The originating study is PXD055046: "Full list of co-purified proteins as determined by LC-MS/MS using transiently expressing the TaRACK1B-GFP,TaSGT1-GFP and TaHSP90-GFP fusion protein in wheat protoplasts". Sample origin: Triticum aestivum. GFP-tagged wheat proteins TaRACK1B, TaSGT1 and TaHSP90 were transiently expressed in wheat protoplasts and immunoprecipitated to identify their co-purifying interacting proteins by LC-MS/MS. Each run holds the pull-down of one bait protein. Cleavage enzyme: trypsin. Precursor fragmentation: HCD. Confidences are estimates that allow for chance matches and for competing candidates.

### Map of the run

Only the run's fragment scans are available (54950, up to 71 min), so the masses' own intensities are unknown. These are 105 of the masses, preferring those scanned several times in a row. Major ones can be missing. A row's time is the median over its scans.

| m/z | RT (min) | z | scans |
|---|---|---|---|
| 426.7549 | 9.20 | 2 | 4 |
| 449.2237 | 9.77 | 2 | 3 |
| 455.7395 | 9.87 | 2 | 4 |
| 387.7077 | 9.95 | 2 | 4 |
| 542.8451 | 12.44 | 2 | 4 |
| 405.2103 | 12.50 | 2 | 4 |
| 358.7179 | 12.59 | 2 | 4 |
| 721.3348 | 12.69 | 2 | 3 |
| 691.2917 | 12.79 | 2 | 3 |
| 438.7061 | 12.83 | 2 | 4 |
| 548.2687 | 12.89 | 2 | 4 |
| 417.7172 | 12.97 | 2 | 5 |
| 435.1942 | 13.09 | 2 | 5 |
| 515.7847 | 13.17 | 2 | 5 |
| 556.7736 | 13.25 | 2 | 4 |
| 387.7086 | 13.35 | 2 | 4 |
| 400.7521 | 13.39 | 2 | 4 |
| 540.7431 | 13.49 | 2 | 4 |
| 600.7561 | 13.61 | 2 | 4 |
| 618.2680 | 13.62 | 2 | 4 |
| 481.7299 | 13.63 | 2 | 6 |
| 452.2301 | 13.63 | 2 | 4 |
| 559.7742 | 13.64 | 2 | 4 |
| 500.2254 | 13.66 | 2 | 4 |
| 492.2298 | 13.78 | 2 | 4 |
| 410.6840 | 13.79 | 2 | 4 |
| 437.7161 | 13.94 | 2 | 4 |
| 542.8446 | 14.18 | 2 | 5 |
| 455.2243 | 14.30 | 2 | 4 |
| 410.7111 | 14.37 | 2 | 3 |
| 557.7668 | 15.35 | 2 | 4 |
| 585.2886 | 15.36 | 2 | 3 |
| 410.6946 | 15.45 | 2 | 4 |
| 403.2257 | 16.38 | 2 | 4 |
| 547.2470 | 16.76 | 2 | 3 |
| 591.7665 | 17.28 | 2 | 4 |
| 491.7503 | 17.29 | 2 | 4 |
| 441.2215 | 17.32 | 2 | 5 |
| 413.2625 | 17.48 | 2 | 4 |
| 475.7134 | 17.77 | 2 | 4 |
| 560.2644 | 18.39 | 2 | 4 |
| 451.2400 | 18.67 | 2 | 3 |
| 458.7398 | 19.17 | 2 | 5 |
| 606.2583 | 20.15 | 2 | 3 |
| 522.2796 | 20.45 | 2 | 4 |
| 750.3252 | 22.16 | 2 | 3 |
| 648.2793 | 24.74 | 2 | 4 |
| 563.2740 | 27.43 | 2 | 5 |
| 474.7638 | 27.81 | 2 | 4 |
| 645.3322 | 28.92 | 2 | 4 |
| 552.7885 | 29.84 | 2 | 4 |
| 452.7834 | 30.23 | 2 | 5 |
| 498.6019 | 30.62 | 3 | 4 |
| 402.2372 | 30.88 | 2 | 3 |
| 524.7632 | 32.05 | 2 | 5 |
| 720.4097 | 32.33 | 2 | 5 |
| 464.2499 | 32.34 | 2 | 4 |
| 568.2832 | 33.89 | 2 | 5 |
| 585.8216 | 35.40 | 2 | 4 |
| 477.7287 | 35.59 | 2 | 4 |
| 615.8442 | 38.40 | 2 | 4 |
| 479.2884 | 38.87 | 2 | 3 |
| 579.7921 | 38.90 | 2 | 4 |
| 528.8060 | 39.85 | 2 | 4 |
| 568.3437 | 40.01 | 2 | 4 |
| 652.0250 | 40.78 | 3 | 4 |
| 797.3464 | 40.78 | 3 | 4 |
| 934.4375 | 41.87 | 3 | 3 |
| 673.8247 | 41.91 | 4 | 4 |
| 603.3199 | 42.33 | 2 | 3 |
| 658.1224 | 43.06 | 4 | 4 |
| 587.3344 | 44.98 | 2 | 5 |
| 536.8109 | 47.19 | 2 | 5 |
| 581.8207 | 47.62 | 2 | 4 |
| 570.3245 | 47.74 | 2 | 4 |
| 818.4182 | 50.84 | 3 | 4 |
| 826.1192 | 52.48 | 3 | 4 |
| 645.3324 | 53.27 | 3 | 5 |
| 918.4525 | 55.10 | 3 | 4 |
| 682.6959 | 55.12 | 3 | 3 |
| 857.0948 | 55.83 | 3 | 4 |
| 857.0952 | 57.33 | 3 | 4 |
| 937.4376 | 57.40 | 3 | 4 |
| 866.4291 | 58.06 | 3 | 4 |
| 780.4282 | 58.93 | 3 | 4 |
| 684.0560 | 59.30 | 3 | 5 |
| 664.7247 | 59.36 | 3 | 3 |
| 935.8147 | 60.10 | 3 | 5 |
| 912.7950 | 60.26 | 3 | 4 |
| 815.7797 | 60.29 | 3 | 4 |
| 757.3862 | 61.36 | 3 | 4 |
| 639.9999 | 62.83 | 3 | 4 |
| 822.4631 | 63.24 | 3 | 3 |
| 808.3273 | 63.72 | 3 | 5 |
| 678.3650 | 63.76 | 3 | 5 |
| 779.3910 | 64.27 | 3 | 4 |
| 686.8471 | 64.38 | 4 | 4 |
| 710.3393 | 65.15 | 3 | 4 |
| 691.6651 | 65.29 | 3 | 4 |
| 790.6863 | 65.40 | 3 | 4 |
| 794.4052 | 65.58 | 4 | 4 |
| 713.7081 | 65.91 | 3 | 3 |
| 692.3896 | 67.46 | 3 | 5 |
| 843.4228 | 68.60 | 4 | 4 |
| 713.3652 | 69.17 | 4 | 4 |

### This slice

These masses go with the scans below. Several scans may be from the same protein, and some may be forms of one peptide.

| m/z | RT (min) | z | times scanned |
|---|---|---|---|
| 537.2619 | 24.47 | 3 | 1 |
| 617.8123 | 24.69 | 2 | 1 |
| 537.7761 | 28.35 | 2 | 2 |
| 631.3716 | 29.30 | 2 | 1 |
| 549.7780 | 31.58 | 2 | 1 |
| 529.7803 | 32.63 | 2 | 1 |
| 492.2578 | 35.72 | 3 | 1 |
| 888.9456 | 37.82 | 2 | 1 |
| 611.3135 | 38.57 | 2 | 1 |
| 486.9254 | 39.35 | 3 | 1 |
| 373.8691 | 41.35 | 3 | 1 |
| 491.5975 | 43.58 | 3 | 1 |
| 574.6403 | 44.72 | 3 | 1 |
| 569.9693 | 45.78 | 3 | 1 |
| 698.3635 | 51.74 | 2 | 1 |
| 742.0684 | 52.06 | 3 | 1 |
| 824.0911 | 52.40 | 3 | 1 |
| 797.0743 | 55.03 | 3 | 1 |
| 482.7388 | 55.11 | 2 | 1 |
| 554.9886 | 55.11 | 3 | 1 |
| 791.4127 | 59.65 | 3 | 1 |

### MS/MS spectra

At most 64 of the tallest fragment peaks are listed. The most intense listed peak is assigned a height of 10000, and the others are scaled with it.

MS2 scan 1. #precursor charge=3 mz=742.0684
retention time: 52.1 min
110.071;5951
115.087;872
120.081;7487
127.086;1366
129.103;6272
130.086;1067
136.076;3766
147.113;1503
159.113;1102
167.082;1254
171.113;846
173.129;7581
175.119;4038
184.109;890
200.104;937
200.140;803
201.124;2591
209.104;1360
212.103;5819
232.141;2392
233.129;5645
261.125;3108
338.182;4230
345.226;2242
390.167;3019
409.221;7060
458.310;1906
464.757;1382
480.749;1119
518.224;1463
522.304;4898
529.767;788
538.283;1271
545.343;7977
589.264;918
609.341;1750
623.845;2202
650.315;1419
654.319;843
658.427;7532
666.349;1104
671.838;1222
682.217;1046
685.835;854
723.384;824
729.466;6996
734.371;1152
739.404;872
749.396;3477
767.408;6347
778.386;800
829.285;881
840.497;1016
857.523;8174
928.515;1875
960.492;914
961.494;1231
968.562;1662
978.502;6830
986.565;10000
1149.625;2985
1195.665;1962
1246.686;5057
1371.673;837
Ion assignments: 175.119 -> y1 +R | 232.141 -> y2 +G | 345.226 -> y3 +I | 458.310 -> y4 +I | 545.343 -> y5 +S | 658.427 -> y6 +I | 729.466 -> y7 +A | 857.523 -> y8 +Q | 986.565 -> y9 +E | 1149.625 -> y10 +Y | 1246.686 -> y11 +P | 623.845 -> y11^2 | 201.124 -> b2 +SL | 338.182 -> b3 +H | 409.221 -> b4 +A | 522.304 -> b5 +I | 609.341 -> b6 +S | 767.408 -> b8 +GT | 978.502 -> b10 +PN | 538.283 -> b11^2 +P | 840.497 -> y8-NH3 | 968.562 -> y9-H2O | 749.396 -> b8-H2O | 960.492 -> b10-H2O | 480.749 -> b10-H2O^2 | 529.767 -> b11-NH3^2 | 173.129 -> a2 | 171.113 -> int IG | 184.109 -> int PN-CO | 200.104 -> int QA | 209.104 -> int HA | 212.103 -> int PN | 233.129 -> int PY-CO | 261.125 -> int PY | 390.167 -> int PYE | 518.224 -> int PYEQ | 589.264 -> int PYEQA | 110.071 -> Imm-H | 136.076 -> Imm-Y
First choice: SLHAISGTPNPYEQAISIIGR (prob. 0.90)
Source protein: RING-type domain-containing protein (LOC123063526, A0A3B6ESY7)

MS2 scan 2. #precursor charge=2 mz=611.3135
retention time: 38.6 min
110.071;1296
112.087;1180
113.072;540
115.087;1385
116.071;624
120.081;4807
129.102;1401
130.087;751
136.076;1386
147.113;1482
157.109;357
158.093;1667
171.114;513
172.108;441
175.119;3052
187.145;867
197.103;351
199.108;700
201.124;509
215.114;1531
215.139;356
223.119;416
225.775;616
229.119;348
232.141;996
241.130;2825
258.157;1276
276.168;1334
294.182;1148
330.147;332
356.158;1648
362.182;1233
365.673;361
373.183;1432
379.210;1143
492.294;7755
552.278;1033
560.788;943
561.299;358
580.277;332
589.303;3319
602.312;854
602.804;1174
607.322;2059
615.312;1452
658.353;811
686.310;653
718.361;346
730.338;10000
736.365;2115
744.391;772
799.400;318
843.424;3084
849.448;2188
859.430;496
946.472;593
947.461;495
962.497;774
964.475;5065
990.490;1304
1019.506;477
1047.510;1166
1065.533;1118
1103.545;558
Ion assignments: 175.119 -> y1 +R | 232.141 -> y2 +G | 379.210 -> y3 +F | 492.294 -> y4 +L | 607.322 -> y5 +D | 736.365 -> y6 +E | 849.448 -> y7 +L | 964.475 -> y8 +D | 560.788 -> y9^2 +R | 258.157 -> b2 +TR | 373.183 -> b3 +D | 615.312 -> b5 +LE | 730.338 -> b6 +D | 365.673 -> b6^2 | 843.424 -> b7 +L | 990.490 -> b8 +F | 1047.510 -> b9 +G | 157.109 -> y1-H2O | 158.093 -> y1-NH3 | 215.114 -> y2-NH3 | 362.182 -> y3-NH3 | 946.472 -> y8-H2O | 1103.545 -> y9-NH3 | 552.278 -> y9-NH3^2 | 241.130 -> b2-NH3 | 356.158 -> b3-NH3 | 962.497 -> a8 | 602.312 -> prec-H2O^2 | 602.804 -> prec-NH3^2 | 201.124 -> int DL-CO | 229.119 -> int DL | 112.087 -> Imm-R-NH3 | 120.081 -> Imm-F
First choice: TRDLEDLFGR (prob. 0.99)
Source protein: Arginine/serine-rich splicing factor (CFC21_036364, A0A9R1F8Y0)

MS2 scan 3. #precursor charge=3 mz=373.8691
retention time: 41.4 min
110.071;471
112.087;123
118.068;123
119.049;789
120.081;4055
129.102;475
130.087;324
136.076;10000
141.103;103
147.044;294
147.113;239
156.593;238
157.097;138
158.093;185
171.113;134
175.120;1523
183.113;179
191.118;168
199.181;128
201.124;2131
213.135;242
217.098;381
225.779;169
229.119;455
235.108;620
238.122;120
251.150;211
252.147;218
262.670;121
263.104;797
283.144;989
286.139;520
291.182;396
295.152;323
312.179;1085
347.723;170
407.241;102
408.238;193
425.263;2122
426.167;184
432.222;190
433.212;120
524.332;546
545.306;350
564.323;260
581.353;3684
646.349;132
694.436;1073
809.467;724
Ion assignments: 175.120 -> y1 +R | 312.179 -> y2 +H | 156.593 -> y2^2 | 425.263 -> y3 +L | 213.135 -> y3^2 | 524.332 -> y4 +V | 262.670 -> y4^2 | 581.353 -> y5 +G | 291.182 -> y5^2 | 694.436 -> y6 +L | 347.723 -> y6^2 | 809.467 -> y7 +D | 426.167 -> b3 +YFD | 158.093 -> y1-NH3 | 295.152 -> y2-NH3 | 408.238 -> y3-NH3 | 564.323 -> y5-NH3 | 283.144 -> a2 | 129.102 -> int GV-CO | 157.097 -> int GV | 171.113 -> int LG | 201.124 -> int DL-CO | 229.119 -> int DL | 235.108 -> int FD-CO | 251.150 -> int LH | 263.104 -> int FD | 286.139 -> int DLG | 407.241 -> int GVLH | 433.212 -> int FDLG | 110.071 -> Imm-H | 112.087 -> Imm-R-NH3 | 120.081 -> Imm-F | 136.076 -> Imm-Y
First choice: YFDLGVLHR (prob. 0.99)
Source protein: Isocitrate dehydrogenase [NADP] (LOC123078694, A0A3B6GTN3)

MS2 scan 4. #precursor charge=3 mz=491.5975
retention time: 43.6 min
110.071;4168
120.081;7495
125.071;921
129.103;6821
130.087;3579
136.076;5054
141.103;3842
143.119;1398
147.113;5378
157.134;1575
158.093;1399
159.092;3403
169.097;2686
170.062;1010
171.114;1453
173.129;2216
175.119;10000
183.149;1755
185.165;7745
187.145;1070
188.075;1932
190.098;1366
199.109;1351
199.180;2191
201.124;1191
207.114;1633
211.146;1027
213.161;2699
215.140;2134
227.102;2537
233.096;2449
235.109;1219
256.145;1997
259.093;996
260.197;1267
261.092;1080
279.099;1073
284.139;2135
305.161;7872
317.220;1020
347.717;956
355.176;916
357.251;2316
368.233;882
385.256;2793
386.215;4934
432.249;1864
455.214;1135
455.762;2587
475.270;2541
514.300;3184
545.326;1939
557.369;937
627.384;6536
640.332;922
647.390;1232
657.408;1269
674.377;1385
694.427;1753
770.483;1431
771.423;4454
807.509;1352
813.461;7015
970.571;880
Ion assignments: 147.113 -> y1 +K | 260.197 -> y2 +I | 357.251 -> y3 +P | 557.369 -> y5 +SL | 694.427 -> y6 +H | 347.717 -> y6^2 | 807.509 -> y7 +L | 970.571 -> y8 +Y | 261.092 -> b2 +ME | 129.103 -> y1-H2O | 130.087 -> y1-NH3 | 233.096 -> a2 | 110.071 -> Imm-H | 136.076 -> Imm-Y
First choice: MEELYLHSLPIK (prob. 0.99)
Source protein: a variant or close relative of S5 DRBM domain-containing protein (CFC21_080285, A0A9R1I2T6)

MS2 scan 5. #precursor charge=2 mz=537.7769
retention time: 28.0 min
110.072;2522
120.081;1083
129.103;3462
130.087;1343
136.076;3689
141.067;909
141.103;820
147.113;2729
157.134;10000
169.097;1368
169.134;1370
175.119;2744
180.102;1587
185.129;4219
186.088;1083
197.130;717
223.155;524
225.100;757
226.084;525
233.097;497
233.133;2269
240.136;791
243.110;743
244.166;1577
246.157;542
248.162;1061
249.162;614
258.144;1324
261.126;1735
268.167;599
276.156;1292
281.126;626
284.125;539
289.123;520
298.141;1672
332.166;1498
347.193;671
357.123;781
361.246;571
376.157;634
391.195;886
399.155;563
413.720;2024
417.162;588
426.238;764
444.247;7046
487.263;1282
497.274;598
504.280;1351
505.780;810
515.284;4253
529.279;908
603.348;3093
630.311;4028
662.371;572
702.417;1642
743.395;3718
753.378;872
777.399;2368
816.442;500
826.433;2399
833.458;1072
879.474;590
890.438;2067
Ion assignments: 147.113 -> y1 +K | 276.156 -> y2 +E | 347.193 -> y3 +A | 444.247 -> y4 +P | 515.284 -> y5 +A | 258.144 -> y5^2 | 630.311 -> y6 +D | 743.395 -> y7 +L | 890.438 -> y8 +M[Oxidation] | 185.129 -> b2 +AL | 332.166 -> b3 +M[Oxidation] | 129.103 -> y1-H2O | 130.087 -> y1-NH3 | 426.238 -> y4-H2O | 497.274 -> y5-H2O | 826.433 -> y8-CH4SO | 268.167 -> b3-CH4SO | 157.134 -> a2 | 505.780 -> prec-CH4SO^2 | 141.103 -> int AP-CO | 169.097 -> int AP | 233.133 -> int LM[Oxidation]-CO | 240.136 -> int APA | 261.126 -> int LM[Oxidation] | 284.125 -> int DAP | 298.141 -> int PAE | 376.157 -> int M[Oxidation]LD
First choice: ALM[Oxidation]LDAPAEK (prob. 0.99)
Source protein: S5 DRBM domain-containing protein (CFC21_080285, A0A9R1I2T6)

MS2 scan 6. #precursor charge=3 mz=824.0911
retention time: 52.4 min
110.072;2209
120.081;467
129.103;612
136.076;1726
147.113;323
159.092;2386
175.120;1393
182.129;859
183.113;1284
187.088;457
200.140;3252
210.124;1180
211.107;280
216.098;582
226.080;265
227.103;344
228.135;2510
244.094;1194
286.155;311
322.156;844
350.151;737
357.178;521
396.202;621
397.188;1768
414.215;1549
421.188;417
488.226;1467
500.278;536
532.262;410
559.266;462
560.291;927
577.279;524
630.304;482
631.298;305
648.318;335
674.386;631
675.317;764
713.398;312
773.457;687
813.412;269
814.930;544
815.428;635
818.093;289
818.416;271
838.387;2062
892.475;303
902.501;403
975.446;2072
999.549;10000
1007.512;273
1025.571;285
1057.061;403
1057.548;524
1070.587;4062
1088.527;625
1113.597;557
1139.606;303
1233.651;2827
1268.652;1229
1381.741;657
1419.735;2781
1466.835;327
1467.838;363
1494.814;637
Ion assignments: 175.120 -> y1 +R | 560.291 -> y4 +QWA | 675.317 -> y5 +D | 838.387 -> y6 +Y | 975.446 -> y7 +H | 488.226 -> y7^2 | 1088.527 -> y8 +I | 1007.512 -> y16^2 | 1057.061 -> y17^2 +V | 1113.597 -> y18^2 +L | 244.094 -> b2 +NE | 357.178 -> b3 +L | 713.398 -> b6 +VTR | 1139.606 -> b10 | 1268.652 -> b11 +E | 1381.741 -> b12 +I | 1494.814 -> b13 +I | 226.080 -> b2-H2O | 216.098 -> a2 | 1466.835 -> a13 | 818.093 -> prec-NH3^3 | 414.215 -> int IHY | 110.072 -> Imm-H | 136.076 -> Imm-Y | 159.092 -> Imm-W | 1467.838 -> a13 13C
First choice: NELVTRPSLEEIIHYDQWAR at M+1 (prob. 0.99)
Source protein: 1-deoxy-D-xylulose-5-phosphate reductoisomerase (CFC21_112232, A0A9R0GKS0)

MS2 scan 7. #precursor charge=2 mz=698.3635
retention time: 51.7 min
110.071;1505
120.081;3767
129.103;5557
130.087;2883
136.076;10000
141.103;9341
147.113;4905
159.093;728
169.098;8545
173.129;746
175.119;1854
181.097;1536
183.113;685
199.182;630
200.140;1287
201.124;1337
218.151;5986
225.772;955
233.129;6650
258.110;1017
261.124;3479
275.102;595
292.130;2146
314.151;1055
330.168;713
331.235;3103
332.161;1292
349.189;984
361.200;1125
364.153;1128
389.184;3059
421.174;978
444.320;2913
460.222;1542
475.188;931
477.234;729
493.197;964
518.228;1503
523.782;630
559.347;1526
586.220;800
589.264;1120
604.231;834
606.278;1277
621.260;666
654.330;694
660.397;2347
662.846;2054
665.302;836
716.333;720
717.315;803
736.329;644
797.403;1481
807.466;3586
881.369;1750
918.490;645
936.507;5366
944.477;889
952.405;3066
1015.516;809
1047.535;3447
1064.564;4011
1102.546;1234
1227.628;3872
Ion assignments: 147.113 -> y1 +K | 218.151 -> y2 +A | 331.235 -> y3 +L | 444.320 -> y4 +I | 559.347 -> y5 +D | 660.397 -> y6 +T | 807.466 -> y7 +F | 936.507 -> y8 +E | 1064.564 -> y9 +Q | 1227.628 -> y10 +Y | 662.846 -> y11^2 +P | 169.098 -> b2 +AP | 332.161 -> b3 +Y | 460.222 -> b4 +Q | 589.264 -> b5 +E | 736.329 -> b6 +F | 952.405 -> b8 +TD | 129.103 -> y1-H2O | 130.087 -> y1-NH3 | 200.140 -> y2-H2O | 201.124 -> y2-NH3 | 918.490 -> y8-H2O | 1047.535 -> y9-NH3 | 523.782 -> y9-H2O^2 | 654.330 -> y11-NH3^2 | 314.151 -> b3-H2O | 141.103 -> a2 | 233.129 -> int PY-CO | 258.110 -> int QE | 261.124 -> int PY | 292.130 -> int YQ | 330.168 -> int TDI | 364.153 -> int FTD | 389.184 -> int PYQ | 421.174 -> int YQE | 477.234 -> int FTDI | 493.197 -> int EFTD | 518.228 -> int PYQE | 120.081 -> Imm-F | 136.076 -> Imm-Y
First choice: APYQEFTDILAK (prob. 0.99)
Source protein: S5 DRBM domain-containing protein (CFC21_080285, A0A9R1I2T6)

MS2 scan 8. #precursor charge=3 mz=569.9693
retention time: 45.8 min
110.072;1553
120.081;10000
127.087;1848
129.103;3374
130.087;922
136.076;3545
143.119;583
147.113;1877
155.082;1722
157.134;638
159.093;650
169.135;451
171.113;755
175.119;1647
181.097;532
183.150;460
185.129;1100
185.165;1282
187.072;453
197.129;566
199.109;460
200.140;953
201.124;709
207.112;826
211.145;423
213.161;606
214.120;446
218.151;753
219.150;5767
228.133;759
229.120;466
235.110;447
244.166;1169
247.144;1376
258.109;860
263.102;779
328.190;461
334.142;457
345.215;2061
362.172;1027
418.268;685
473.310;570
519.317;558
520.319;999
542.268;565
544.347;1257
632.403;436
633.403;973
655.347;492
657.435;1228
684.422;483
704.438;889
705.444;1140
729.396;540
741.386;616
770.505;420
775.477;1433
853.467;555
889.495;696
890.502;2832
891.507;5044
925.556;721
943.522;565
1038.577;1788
Ion assignments: 147.113 -> y1 +K | 345.215 -> y3 +PT | 473.310 -> y4 +K | 544.347 -> y5 +A | 657.435 -> y6 +L | 155.082 -> b2 +GP | 129.103 -> y1-H2O | 130.087 -> y1-NH3 | 328.190 -> y3-NH3 | 127.087 -> a2 | 120.081 -> Imm-F | 136.076 -> Imm-Y
First choice: GPYQEFTDILAKPTK (prob. 0.99)
Source protein: a variant or close relative of S5 DRBM domain-containing protein (CFC21_080285, A0A9R1I2T6)

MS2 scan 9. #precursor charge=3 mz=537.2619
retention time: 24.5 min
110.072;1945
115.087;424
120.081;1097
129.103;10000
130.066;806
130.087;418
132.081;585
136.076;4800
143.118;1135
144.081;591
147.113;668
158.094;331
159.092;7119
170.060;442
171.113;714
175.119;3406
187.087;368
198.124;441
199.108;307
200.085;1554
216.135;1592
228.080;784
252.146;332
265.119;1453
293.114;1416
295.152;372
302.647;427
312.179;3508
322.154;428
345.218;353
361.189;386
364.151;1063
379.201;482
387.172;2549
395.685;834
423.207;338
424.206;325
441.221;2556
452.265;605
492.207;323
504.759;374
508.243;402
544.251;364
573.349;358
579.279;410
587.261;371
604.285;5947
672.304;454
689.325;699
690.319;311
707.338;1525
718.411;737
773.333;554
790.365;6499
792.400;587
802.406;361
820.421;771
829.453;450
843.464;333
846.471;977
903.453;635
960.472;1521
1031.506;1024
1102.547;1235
Ion assignments: 175.119 -> y1 +R | 312.179 -> y2 +H | 441.221 -> y3 +E | 604.285 -> y4 +Y | 302.647 -> y4^2 | 790.365 -> y5 +W | 395.685 -> y5^2 | 903.453 -> y6 +I | 960.472 -> y7 +G | 1031.506 -> y8 +A | 1102.547 -> y9 +A | 216.135 -> b2 +SK | 379.201 -> b3 +Y | 508.243 -> b4 +E | 579.279 -> b5 +A | 707.338 -> b7 +AG | 820.421 -> b8 +I | 158.094 -> y1-NH3 | 295.152 -> y2-NH3 | 423.207 -> y3-H2O | 587.261 -> y4-NH3 | 773.333 -> y5-NH3 | 387.172 -> y5-NH3^2 | 198.124 -> b2-H2O | 199.108 -> b2-NH3 | 361.189 -> b3-H2O | 689.325 -> b7-H2O | 802.406 -> b8-H2O | 143.118 -> int GI-CO | 171.113 -> int GI | 265.119 -> int YE-CO | 293.114 -> int YE | 364.151 -> int YEA | 110.072 -> Imm-H | 136.076 -> Imm-Y | 159.092 -> Imm-W
First choice: SKYEAAGIWYEHR (prob. 0.98)
Source protein: Isocitrate dehydrogenase [NADP] (LOC123078694, A0A3B6GTN3)

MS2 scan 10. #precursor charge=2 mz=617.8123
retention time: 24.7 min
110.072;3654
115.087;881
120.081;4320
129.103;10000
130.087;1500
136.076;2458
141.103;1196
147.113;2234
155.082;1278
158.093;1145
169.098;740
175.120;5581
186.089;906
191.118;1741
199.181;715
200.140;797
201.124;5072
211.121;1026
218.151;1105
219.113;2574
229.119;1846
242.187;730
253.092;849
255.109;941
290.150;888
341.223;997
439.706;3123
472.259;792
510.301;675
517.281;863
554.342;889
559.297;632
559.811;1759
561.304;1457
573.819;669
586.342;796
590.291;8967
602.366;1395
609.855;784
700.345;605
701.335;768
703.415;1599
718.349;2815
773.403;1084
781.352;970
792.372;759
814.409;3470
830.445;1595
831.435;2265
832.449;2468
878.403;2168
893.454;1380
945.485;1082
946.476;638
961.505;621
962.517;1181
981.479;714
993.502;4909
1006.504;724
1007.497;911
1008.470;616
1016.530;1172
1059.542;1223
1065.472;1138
Ion assignments: 175.120 -> y1 +R | 590.291 -> y6 | 718.349 -> y7 +Q | 831.435 -> y8 +L | 945.485 -> y9 +N | 219.113 -> b2 +FA | 290.150 -> b3 +A | 517.281 -> b5 +NL | 158.093 -> y1-NH3 | 700.345 -> y7-H2O | 814.409 -> y8-NH3 | 191.118 -> a2 | 120.081 -> Imm-F
First choice: FAANLQPSSSGR (prob. 0.99)
Source protein: 1-deoxy-D-xylulose-5-phosphate reductoisomerase (CFC21_112232, A0A9R0GKS0)

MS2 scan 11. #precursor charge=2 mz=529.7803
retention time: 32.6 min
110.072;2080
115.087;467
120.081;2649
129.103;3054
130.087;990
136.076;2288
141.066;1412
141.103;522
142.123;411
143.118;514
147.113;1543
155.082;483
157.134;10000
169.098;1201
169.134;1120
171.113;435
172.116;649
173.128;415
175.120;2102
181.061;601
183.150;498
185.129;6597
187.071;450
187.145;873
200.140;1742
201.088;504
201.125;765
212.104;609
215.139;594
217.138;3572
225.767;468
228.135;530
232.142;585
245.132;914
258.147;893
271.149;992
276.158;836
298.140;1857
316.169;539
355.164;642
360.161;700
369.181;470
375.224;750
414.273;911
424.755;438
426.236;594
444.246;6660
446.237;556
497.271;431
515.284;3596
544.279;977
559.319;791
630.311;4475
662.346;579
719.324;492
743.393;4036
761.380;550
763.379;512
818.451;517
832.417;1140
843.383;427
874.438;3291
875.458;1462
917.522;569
Compared with scan 5, this peptide measures about 15.99 Da lighter. Recurring here: scan 5's b2, y1, y2, y4, y5, y5^2, y6 and y7. Shifted by that mass: scan 5's b3 to 316.169, y8 to 874.438.
Ion assignments: 147.113 -> y1 +K | 276.158 -> y2 +E | 444.246 -> y4 +PA | 515.284 -> y5 +A | 258.147 -> y5^2 | 630.311 -> y6 +D | 743.393 -> y7 +L | 874.438 -> y8 +M | 185.129 -> b2 +AL | 316.169 -> b3 +M | 544.279 -> b5 +LD | 129.103 -> y1-H2O | 130.087 -> y1-NH3 | 426.236 -> y4-H2O | 497.271 -> y5-H2O | 157.134 -> a2 | 141.103 -> int AP-CO | 169.098 -> int AP | 187.071 -> int DA | 201.088 -> int AE | 217.138 -> int LM-CO | 245.132 -> int LM | 298.140 -> int PAE | 355.164 -> int DAPA | 360.161 -> int MLD
First choice: ALMLDAPAEK (prob. 0.99)
Source protein: S5 DRBM domain-containing protein (CFC21_080285, A0A9R1I2T6)

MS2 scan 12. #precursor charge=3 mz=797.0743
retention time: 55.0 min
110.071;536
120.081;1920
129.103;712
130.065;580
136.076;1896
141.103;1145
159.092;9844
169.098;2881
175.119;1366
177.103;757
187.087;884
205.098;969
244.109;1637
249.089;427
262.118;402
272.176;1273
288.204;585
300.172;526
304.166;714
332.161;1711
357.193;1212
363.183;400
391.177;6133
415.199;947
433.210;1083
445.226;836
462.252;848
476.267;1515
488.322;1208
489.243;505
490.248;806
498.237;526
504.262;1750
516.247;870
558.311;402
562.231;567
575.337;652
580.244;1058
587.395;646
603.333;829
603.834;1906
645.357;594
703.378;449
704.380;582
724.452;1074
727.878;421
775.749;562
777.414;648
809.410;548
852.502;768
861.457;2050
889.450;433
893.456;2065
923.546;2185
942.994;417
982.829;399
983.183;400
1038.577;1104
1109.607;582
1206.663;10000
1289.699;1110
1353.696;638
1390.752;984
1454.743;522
Ion assignments: 175.119 -> y1 +R | 288.204 -> y2 +L | 488.322 -> y4 +TV | 587.395 -> y5 +V | 724.452 -> y6 +H | 852.502 -> y7 +Q | 923.546 -> y8 +A | 1038.577 -> y9 +D | 1109.607 -> y10 +A | 1206.663 -> y11 +P | 603.834 -> y11^2 | 1353.696 -> y12 +M[Oxidation] | 1454.743 -> y13 +T | 727.878 -> y13^2 | 809.410 -> y14^2 +Y | 893.456 -> y16^2 +PA | 942.994 -> y17^2 +V | 205.098 -> b2 +FG | 391.177 -> b3 +W | 504.262 -> b4 +I | 603.333 -> b5 +V | 1289.699 -> y12-CH4SO | 1390.752 -> y13-CH4SO | 777.414 -> y14-CH4SO^2 | 861.457 -> y16-CH4SO^2 | 187.087 -> b2-H2O | 177.103 -> a2 | 363.183 -> a3 | 476.267 -> a4 | 575.337 -> a5 | 141.103 -> int PA-CO | 169.098 -> int PA | 244.109 -> int GW | 249.089 -> int TM[Oxidation] | 272.176 -> int WI-CO | 300.172 -> int WI | 332.161 -> int PAY | 357.193 -> int GWI | 433.210 -> int PAYT | 580.244 -> int PAYTM[Oxidation] | 110.071 -> Imm-H | 120.081 -> Imm-F | 136.076 -> Imm-Y | 159.092 -> Imm-W
First choice: FGWIVPAYTM[Oxidation]PADAQHVTVLR at M+1 (prob. 0.99)

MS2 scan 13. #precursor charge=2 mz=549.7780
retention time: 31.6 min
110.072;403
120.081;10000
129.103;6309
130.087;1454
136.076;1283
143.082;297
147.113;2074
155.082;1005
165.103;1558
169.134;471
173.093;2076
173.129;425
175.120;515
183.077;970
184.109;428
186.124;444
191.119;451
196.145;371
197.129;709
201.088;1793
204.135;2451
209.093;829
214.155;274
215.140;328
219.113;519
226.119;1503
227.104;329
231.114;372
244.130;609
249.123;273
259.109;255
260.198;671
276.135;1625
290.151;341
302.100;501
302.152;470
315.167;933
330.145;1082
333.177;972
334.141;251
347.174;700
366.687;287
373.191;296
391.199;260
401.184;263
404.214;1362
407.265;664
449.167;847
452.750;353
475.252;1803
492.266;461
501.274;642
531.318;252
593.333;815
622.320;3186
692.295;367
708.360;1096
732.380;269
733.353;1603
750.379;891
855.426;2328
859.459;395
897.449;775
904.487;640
Ion assignments: 147.113 -> y1 +K | 260.198 -> y2 +L | 407.265 -> y3 +F | 593.333 -> y5 +GE | 708.360 -> y6 +D | 855.426 -> y7 +F | 492.266 -> y8^2 +K | 244.130 -> b2 +DK | 391.199 -> b3 +F | 692.295 -> b6 +DGE | 129.103 -> y1-H2O | 130.087 -> y1-NH3 | 226.119 -> b2-H2O | 227.104 -> b2-NH3 | 373.191 -> b3-H2O | 302.100 -> int DGE | 334.141 -> int GEF | 449.167 -> int FDGE | 120.081 -> Imm-F
First choice: DKFDGEFLK (prob. 0.99)
Source protein: FRIGIDA-like protein (LOC123077515, A0A3B6GSN8)

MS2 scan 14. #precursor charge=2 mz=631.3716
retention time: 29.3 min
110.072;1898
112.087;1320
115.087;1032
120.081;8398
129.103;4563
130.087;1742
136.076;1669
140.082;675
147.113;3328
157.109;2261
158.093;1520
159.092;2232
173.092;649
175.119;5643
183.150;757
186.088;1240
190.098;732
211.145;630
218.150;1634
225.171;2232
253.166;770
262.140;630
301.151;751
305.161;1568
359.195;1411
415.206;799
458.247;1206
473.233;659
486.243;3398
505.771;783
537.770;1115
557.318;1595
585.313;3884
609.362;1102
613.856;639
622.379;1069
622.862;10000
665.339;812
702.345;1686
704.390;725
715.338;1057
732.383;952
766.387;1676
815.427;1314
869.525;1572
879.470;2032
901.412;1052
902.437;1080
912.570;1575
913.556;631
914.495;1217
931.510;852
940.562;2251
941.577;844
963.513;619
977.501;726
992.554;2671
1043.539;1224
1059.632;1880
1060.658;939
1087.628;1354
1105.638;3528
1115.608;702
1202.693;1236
Ion assignments: 175.119 -> y1 +R | 665.339 -> y7 | 766.387 -> y8 +T | 879.470 -> y9 +L | 992.554 -> y10 +I | 1105.638 -> y11 +I | 869.525 -> b9 | 940.562 -> b10 +A | 1087.628 -> b11 +F | 157.109 -> y1-H2O | 158.093 -> y1-NH3 | 305.161 -> y2-NH3 | 253.166 -> b2-NH3 | 912.570 -> a10 | 1059.632 -> a11 | 622.862 -> prec-NH3^2 | 173.092 -> int TA | 186.088 -> int GGA | 112.087 -> Imm-R-NH3 | 120.081 -> Imm-F
First choice: RIILTASGGAFR (prob. 0.99)
Source protein: a variant or close relative of 1-deoxy-D-xylulose-5-phosphate reductoisomerase (CFC21_112232, A0A9R0GKS0)

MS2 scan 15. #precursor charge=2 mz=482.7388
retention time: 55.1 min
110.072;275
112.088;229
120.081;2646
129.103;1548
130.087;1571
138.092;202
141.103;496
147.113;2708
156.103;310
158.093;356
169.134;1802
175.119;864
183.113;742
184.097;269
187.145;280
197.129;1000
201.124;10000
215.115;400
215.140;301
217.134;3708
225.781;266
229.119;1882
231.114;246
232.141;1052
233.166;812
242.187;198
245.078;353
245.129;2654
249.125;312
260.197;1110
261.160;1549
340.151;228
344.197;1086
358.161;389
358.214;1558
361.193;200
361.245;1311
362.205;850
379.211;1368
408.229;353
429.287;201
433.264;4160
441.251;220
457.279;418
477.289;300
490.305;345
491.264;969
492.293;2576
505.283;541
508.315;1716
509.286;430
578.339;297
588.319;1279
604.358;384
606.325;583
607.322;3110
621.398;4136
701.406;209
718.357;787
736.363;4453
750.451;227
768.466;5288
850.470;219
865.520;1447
Relative to scan 2, this peptide measures about 257.15 Da lighter. Recurring here: scan 2's y1, y2, y3, y4, y5 and y6. Shifted by that mass: scan 2's b5 to 358.161 (b3 here).
Ion assignments: 175.119 -> y1 +R | 232.141 -> y2 +G | 379.211 -> y3 +F | 492.293 -> y4 +L | 607.322 -> y5 +D | 736.363 -> y6 +E | 229.119 -> b2 +DL | 358.161 -> b3 +E | 158.093 -> y1-NH3 | 215.115 -> y2-NH3 | 718.357 -> y6-H2O | 340.151 -> b3-H2O | 201.124 -> a2 | 112.088 -> Imm-R-NH3 | 120.081 -> Imm-F
First choice: DLEDLFGR (prob. 0.95)
Source protein: Arginine/serine-rich splicing factor (CFC21_036364, A0A9R1F8Y0)
Likely co-fragmented peptide: VPFLFTIK, 2+, precursor 482.80. Ions: 147.113 -> y1 | 197.129 -> b2 | 260.197 -> y2 | 344.197 -> b3 | 361.245 -> y3 | 457.279 -> b4 | 508.315 -> y4 | 621.398 -> y5 | 768.466 -> y6 | 865.520 -> y7

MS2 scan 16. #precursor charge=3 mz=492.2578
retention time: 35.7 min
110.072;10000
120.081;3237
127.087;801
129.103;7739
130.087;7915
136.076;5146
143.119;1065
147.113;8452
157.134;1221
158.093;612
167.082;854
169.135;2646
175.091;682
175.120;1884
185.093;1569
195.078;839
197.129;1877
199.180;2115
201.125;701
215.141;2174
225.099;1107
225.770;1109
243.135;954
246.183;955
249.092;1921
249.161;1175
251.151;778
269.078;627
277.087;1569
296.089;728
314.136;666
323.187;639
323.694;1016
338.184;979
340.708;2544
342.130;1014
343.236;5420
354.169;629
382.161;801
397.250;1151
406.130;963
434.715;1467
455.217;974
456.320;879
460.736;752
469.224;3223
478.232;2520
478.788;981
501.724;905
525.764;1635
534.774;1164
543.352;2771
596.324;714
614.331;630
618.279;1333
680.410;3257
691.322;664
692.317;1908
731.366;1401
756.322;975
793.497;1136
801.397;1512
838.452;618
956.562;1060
Ion assignments: 147.113 -> y1 +K | 246.183 -> y2 +V | 343.236 -> y3 +P | 456.320 -> y4 +L | 543.352 -> y5 +S | 680.410 -> y6 +H | 340.708 -> y6^2 | 793.497 -> y7 +L | 397.250 -> y7^2 | 956.562 -> y8 +Y | 478.788 -> y8^2 | 277.087 -> b2 +M[Oxidation]E | 406.130 -> b3 +E | 129.103 -> y1-H2O | 130.087 -> y1-NH3 | 342.130 -> b3-CH4SO | 455.217 -> b4-CH4SO | 618.279 -> b5-CH4SO | 731.366 -> b6-CH4SO | 249.092 -> a2 | 169.135 -> int PV-CO | 197.129 -> int PV | 201.125 -> int SL | 215.141 -> int EI-CO | 225.099 -> int HS | 243.135 -> int EI | 251.151 -> int LH | 338.184 -> int LHS | 110.072 -> Imm-H | 136.076 -> Imm-Y
First choice: M[Oxidation]EEIYLHSLPVK (prob. 0.99)
Source protein: S5 DRBM domain-containing protein (CFC21_080285, A0A9R1I2T6)

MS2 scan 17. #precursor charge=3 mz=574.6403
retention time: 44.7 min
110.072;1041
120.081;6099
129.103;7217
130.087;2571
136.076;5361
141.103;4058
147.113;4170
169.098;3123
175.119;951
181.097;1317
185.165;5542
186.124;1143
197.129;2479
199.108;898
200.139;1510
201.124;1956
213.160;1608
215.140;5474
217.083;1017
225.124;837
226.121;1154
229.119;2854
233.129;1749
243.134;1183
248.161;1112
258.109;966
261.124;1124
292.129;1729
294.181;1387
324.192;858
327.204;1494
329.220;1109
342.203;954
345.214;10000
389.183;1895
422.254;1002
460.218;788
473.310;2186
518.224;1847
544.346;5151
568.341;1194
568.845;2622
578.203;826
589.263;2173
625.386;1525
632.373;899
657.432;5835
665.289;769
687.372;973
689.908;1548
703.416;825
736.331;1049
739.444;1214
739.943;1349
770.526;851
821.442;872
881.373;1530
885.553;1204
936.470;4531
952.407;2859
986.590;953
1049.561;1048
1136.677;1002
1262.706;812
Relative to scan 7, this peptide measures about 326.19 Da heavier. The peaks in common include that scan's b2, b4, b5, b6, b8 and y1. Shifted by that mass: scan 7's y2 to 544.346 (y5 here), y3 to 657.432 (y6 here), y6 to 986.590 (y9 here), y8 to 1262.706 (y11 here).
Ion assignments: 147.113 -> y1 +K | 248.161 -> y2 +T | 345.214 -> y3 +P | 473.310 -> y4 +K | 544.346 -> y5 +A | 657.432 -> y6 +L | 329.220 -> y6^2 | 986.590 -> y9 +TDI | 1262.706 -> y11 +EF | 169.098 -> b2 +AP | 460.218 -> b4 +YQ | 589.263 -> b5 +E | 736.331 -> b6 +F | 952.407 -> b8 +TD | 129.103 -> y1-H2O | 130.087 -> y1-NH3 | 327.204 -> y3-H2O | 687.372 -> y12-NH3^2 | 141.103 -> a2 | 181.097 -> int PT-H2O | 199.108 -> int PT | 200.139 -> int AK | 201.124 -> int DI-CO | 217.083 -> int TD | 229.119 -> int DI | 233.129 -> int PY-CO | 258.109 -> int QE | 261.124 -> int PY | 292.129 -> int YQ | 342.203 -> int DIL | 389.183 -> int PYQ | 518.224 -> int PYQE | 120.081 -> Imm-F | 136.076 -> Imm-Y
First choice: APYQEFTDILAKPTK (prob. 0.99)
Source protein: S5 DRBM domain-containing protein (CFC21_080285, A0A9R1I2T6)

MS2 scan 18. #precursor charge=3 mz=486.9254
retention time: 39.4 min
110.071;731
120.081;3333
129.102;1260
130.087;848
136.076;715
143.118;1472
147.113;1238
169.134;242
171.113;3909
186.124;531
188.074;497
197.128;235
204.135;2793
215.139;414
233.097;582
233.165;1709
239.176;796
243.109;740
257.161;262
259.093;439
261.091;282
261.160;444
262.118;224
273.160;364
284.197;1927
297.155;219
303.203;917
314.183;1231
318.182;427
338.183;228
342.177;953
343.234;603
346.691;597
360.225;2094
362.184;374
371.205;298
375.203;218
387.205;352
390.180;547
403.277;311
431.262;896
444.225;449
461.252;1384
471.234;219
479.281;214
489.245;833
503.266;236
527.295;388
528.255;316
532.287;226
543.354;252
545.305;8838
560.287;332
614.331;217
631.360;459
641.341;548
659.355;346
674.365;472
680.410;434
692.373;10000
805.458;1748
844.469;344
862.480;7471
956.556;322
Relative to scan 16, this peptide measures about 16.00 Da lighter. The peaks in common include that scan's y1, y3, y5, y6 and y8. Moved by the same mass: scan 16's b2 to 261.091.
Ion assignments: 147.113 -> y1 +K | 343.234 -> y3 +PV | 543.354 -> y5 +SL | 680.410 -> y6 +H | 956.556 -> y8 +YL | 261.091 -> b2 +ME | 129.102 -> y1-H2O | 130.087 -> y1-NH3 | 233.097 -> a2 | 110.071 -> Imm-H | 136.076 -> Imm-Y
First choice: MEEIYLHSLPVK (prob. 0.90)
Source protein: S5 DRBM domain-containing protein (CFC21_080285, A0A9R1I2T6)

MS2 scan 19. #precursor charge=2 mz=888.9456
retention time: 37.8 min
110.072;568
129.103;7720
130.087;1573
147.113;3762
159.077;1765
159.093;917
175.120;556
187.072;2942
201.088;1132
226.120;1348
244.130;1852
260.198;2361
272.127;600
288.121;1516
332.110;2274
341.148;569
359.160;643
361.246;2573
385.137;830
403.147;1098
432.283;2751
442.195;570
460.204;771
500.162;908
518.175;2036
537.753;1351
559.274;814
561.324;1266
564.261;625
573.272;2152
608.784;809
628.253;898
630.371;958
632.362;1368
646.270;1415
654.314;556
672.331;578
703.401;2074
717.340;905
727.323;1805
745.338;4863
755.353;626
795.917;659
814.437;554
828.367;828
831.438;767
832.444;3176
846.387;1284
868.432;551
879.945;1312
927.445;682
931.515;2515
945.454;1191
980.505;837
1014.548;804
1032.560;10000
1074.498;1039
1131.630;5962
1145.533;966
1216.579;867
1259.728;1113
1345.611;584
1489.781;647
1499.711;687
Ion assignments: 147.113 -> y1 +K | 260.198 -> y2 +L | 361.246 -> y3 +T | 432.283 -> y4 +A | 561.324 -> y5 +E | 632.362 -> y6 +A | 703.401 -> y7 +A | 832.444 -> y8 +E | 931.515 -> y9 +V | 1032.560 -> y10 +T | 1131.630 -> y11 +V | 1259.728 -> y12 +K | 630.371 -> y12^2 | 1489.781 -> y14 +DD | 795.917 -> y15^2 +T | 831.438 -> y16^2 +A | 187.072 -> b2 +DA | 288.121 -> b3 +T | 403.147 -> b4 +D | 518.175 -> b5 +D | 646.270 -> b6 +K | 745.338 -> b7 +V | 846.387 -> b8 +T | 945.454 -> b9 +V | 1074.498 -> b10 +E | 537.753 -> b10^2 | 1145.533 -> b11 +A | 573.272 -> b11^2 | 1216.579 -> b12 +A | 608.784 -> b12^2 | 1345.611 -> b13 +E | 129.103 -> y1-H2O | 130.087 -> y1-NH3 | 814.437 -> y8-H2O | 1014.548 -> y10-H2O | 385.137 -> b4-H2O | 500.162 -> b5-H2O | 628.253 -> b6-H2O | 727.323 -> b7-H2O | 927.445 -> b9-H2O | 564.261 -> b11-H2O^2 | 159.077 -> a2 | 717.340 -> a7 | 879.945 -> prec-H2O^2 | 201.088 -> int EA | 244.130 -> int DK | 272.127 -> int EAA | 332.110 -> int TDD | 359.160 -> int DDK | 460.204 -> int TDDK
First choice: DATDDKVTVEAAEATLK (prob. 0.99)
Source protein: Isocitrate dehydrogenase [NADP] (LOC123078694, A0A3B6GTN3)

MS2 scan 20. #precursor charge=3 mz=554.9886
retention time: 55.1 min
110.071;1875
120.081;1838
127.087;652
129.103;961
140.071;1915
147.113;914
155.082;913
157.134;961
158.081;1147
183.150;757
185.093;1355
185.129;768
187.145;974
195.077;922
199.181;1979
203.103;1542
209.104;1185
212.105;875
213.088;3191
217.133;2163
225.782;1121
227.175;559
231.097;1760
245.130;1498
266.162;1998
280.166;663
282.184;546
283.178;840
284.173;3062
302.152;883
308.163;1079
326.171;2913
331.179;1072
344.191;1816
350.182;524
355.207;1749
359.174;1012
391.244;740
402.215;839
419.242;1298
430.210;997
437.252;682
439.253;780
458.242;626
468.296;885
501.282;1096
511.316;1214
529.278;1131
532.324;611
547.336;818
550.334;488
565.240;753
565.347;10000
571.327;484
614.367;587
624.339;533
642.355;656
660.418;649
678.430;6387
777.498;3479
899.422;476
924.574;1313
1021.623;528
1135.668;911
Ion assignments: 147.113 -> y1 +K | 284.173 -> y2 +H | 355.207 -> y3 +A | 468.296 -> y4 +L | 565.347 -> y5 +P | 283.178 -> y5^2 | 678.430 -> y6 +L | 777.498 -> y7 +V | 924.574 -> y8 +F | 1021.623 -> y9 +P | 511.316 -> y9^2 | 1135.668 -> y11 +GG | 231.097 -> b2 +ET | 642.355 -> b7 | 129.103 -> y1-H2O | 266.162 -> y2-H2O | 213.088 -> b2-H2O | 326.171 -> b3-H2O | 439.253 -> b4-H2O | 624.339 -> b7-H2O | 203.103 -> a2 | 127.087 -> int GP-CO | 155.082 -> int GP | 157.134 -> int IA-CO | 185.129 -> int IA | 199.181 -> int LI-CO | 209.104 -> int AH | 212.105 -> int GGP | 217.133 -> int PF-CO | 227.175 -> int LI | 245.130 -> int PF | 282.184 -> int PLA | 302.152 -> int GPF | 359.174 -> int GGPF | 419.242 -> int PLAH | 110.071 -> Imm-H | 120.081 -> Imm-F
First choice: ETLIAGGPFVLPLAHK (prob. 0.99)
Source protein: 1-deoxy-D-xylulose-5-phosphate reductoisomerase (CFC21_112232, A0A9R0GKS0)

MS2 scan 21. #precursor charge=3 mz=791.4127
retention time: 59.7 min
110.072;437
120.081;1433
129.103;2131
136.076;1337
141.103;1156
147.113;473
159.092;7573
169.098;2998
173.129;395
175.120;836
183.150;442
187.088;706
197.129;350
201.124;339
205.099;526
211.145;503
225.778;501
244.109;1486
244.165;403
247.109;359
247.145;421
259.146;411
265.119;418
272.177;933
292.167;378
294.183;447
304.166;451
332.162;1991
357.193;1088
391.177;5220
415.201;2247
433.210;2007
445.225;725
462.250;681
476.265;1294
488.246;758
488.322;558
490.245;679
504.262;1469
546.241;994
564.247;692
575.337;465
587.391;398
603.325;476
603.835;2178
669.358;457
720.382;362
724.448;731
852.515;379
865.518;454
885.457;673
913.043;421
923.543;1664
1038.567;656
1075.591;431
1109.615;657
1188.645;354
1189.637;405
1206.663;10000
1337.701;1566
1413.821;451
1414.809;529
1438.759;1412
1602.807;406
Ion assignments: 175.120 -> y1 +R | 488.322 -> y4 +TVL | 587.391 -> y5 +V | 724.448 -> y6 +H | 852.515 -> y7 +Q | 923.543 -> y8 +A | 1038.567 -> y9 +D | 1109.615 -> y10 +A | 1206.663 -> y11 +P | 603.835 -> y11^2 | 1337.701 -> y12 +M | 669.358 -> y12^2 | 1438.759 -> y13 +T | 885.457 -> y16^2 +PAY | 205.099 -> b2 +FG | 391.177 -> b3 +W | 504.262 -> b4 +I | 603.325 -> b5 +V | 1188.645 -> y11-H2O | 1189.637 -> y11-NH3 | 187.088 -> b2-H2O | 476.265 -> a4 | 575.337 -> a5 | 141.103 -> int PA-CO | 169.098 -> int PA | 173.129 -> int VT-CO | 197.129 -> int VP | 201.124 -> int VT | 244.109 -> int GW | 247.109 -> int YT-H2O | 265.119 -> int YT | 332.162 -> int PAY | 357.193 -> int GWI | 433.210 -> int PAYT | 564.247 -> int PAYTM | 110.072 -> Imm-H | 120.081 -> Imm-F | 136.076 -> Imm-Y | 159.092 -> Imm-W
First choice: FGWIVPAYTMPADAQHVTVLR (prob. 0.95); FGWIVPAYTMPANAEHVTVLR (prob. 0.05)
The fragments do not clearly separate these candidates.

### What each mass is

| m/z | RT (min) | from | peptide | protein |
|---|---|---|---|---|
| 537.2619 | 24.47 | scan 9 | SKYEAAGIWYEHR | Isocitrate dehydrogenase [NADP] (A0A3B6GTN3) |
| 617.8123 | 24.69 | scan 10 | FAANLQPSSSGR | 1-deoxy-D-xylulose-5-phosphate reductoisomerase (A0A9R0GKS0) |
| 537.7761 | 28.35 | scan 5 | ALM[Oxidation]LDAPAEK | S5 DRBM domain-containing protein (A0A9R1I2T6) |
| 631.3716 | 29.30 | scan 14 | RIILTASGGAFR | a variant or close relative of 1-deoxy-D-xylulose-5-phosphate reductoisomerase (A0A9R0GKS0) |
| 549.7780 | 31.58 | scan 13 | DKFDGEFLK | FRIGIDA-like protein (A0A3B6GSN8) |
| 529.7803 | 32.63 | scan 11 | ALMLDAPAEK | S5 DRBM domain-containing protein (A0A9R1I2T6) |
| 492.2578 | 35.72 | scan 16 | M[Oxidation]EEIYLHSLPVK | S5 DRBM domain-containing protein (A0A9R1I2T6) |
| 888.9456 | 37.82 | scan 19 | DATDDKVTVEAAEATLK | Isocitrate dehydrogenase [NADP] (A0A3B6GTN3) |
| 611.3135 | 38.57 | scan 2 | TRDLEDLFGR | Arginine/serine-rich splicing factor (A0A9R1F8Y0) |
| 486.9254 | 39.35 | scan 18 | MEEIYLHSLPVK | S5 DRBM domain-containing protein (A0A9R1I2T6) |
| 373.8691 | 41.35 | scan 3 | YFDLGVLHR | Isocitrate dehydrogenase [NADP] (A0A3B6GTN3) |
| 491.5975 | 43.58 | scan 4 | MEELYLHSLPIK | a variant or close relative of S5 DRBM domain-containing protein (A0A9R1I2T6) |
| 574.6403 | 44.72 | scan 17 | APYQEFTDILAKPTK | S5 DRBM domain-containing protein (A0A9R1I2T6) |
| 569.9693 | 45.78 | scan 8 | GPYQEFTDILAKPTK | a variant or close relative of S5 DRBM domain-containing protein (A0A9R1I2T6) |
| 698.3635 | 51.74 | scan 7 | APYQEFTDILAK | S5 DRBM domain-containing protein (A0A9R1I2T6) |
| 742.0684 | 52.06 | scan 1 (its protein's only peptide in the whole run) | SLHAISGTPNPYEQAISIIGR | RING-type domain-containing protein (A0A3B6ESY7) (rests on one peptide) |
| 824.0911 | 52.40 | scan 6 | NELVTRPSLEEIIHYDQWAR at M+1 | 1-deoxy-D-xylulose-5-phosphate reductoisomerase (A0A9R0GKS0) |
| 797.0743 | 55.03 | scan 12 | FGWIVPAYTM[Oxidation]PADAQHVTVLR at M+1 | - |
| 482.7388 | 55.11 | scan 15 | DLEDLFGR | Arginine/serine-rich splicing factor (A0A9R1F8Y0) |
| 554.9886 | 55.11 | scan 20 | ETLIAGGPFVLPLAHK | 1-deoxy-D-xylulose-5-phosphate reductoisomerase (A0A9R0GKS0) |
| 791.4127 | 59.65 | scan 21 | FGWIVPAYTMPADAQHVTVLR | - |

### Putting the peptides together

- Scans 2 and 15: 2 peptides of Arginine/serine-rich splicing factor (CFC21_036364, A0A9R1F8Y0). These scans cover residues 27-36 of its 333 residues.
- Scans 3, 9 and 19: 3 peptides of Isocitrate dehydrogenase [NADP] (LOC123078694, A0A3B6GTN3). These scans cover residues 85-110 and 279-291 of its 451 residues.
- Scans 4, 5, 7, 8, 11, 16, 17 and 18: 6 peptides of S5 DRBM domain-containing protein (CFC21_080285, A0A9R1I2T6) or of its close relatives.
- Scans 6, 10, 14 and 20: 4 peptides of 1-deoxy-D-xylulose-5-phosphate reductoisomerase (CFC21_112232, A0A9R0GKS0) or of its close relatives.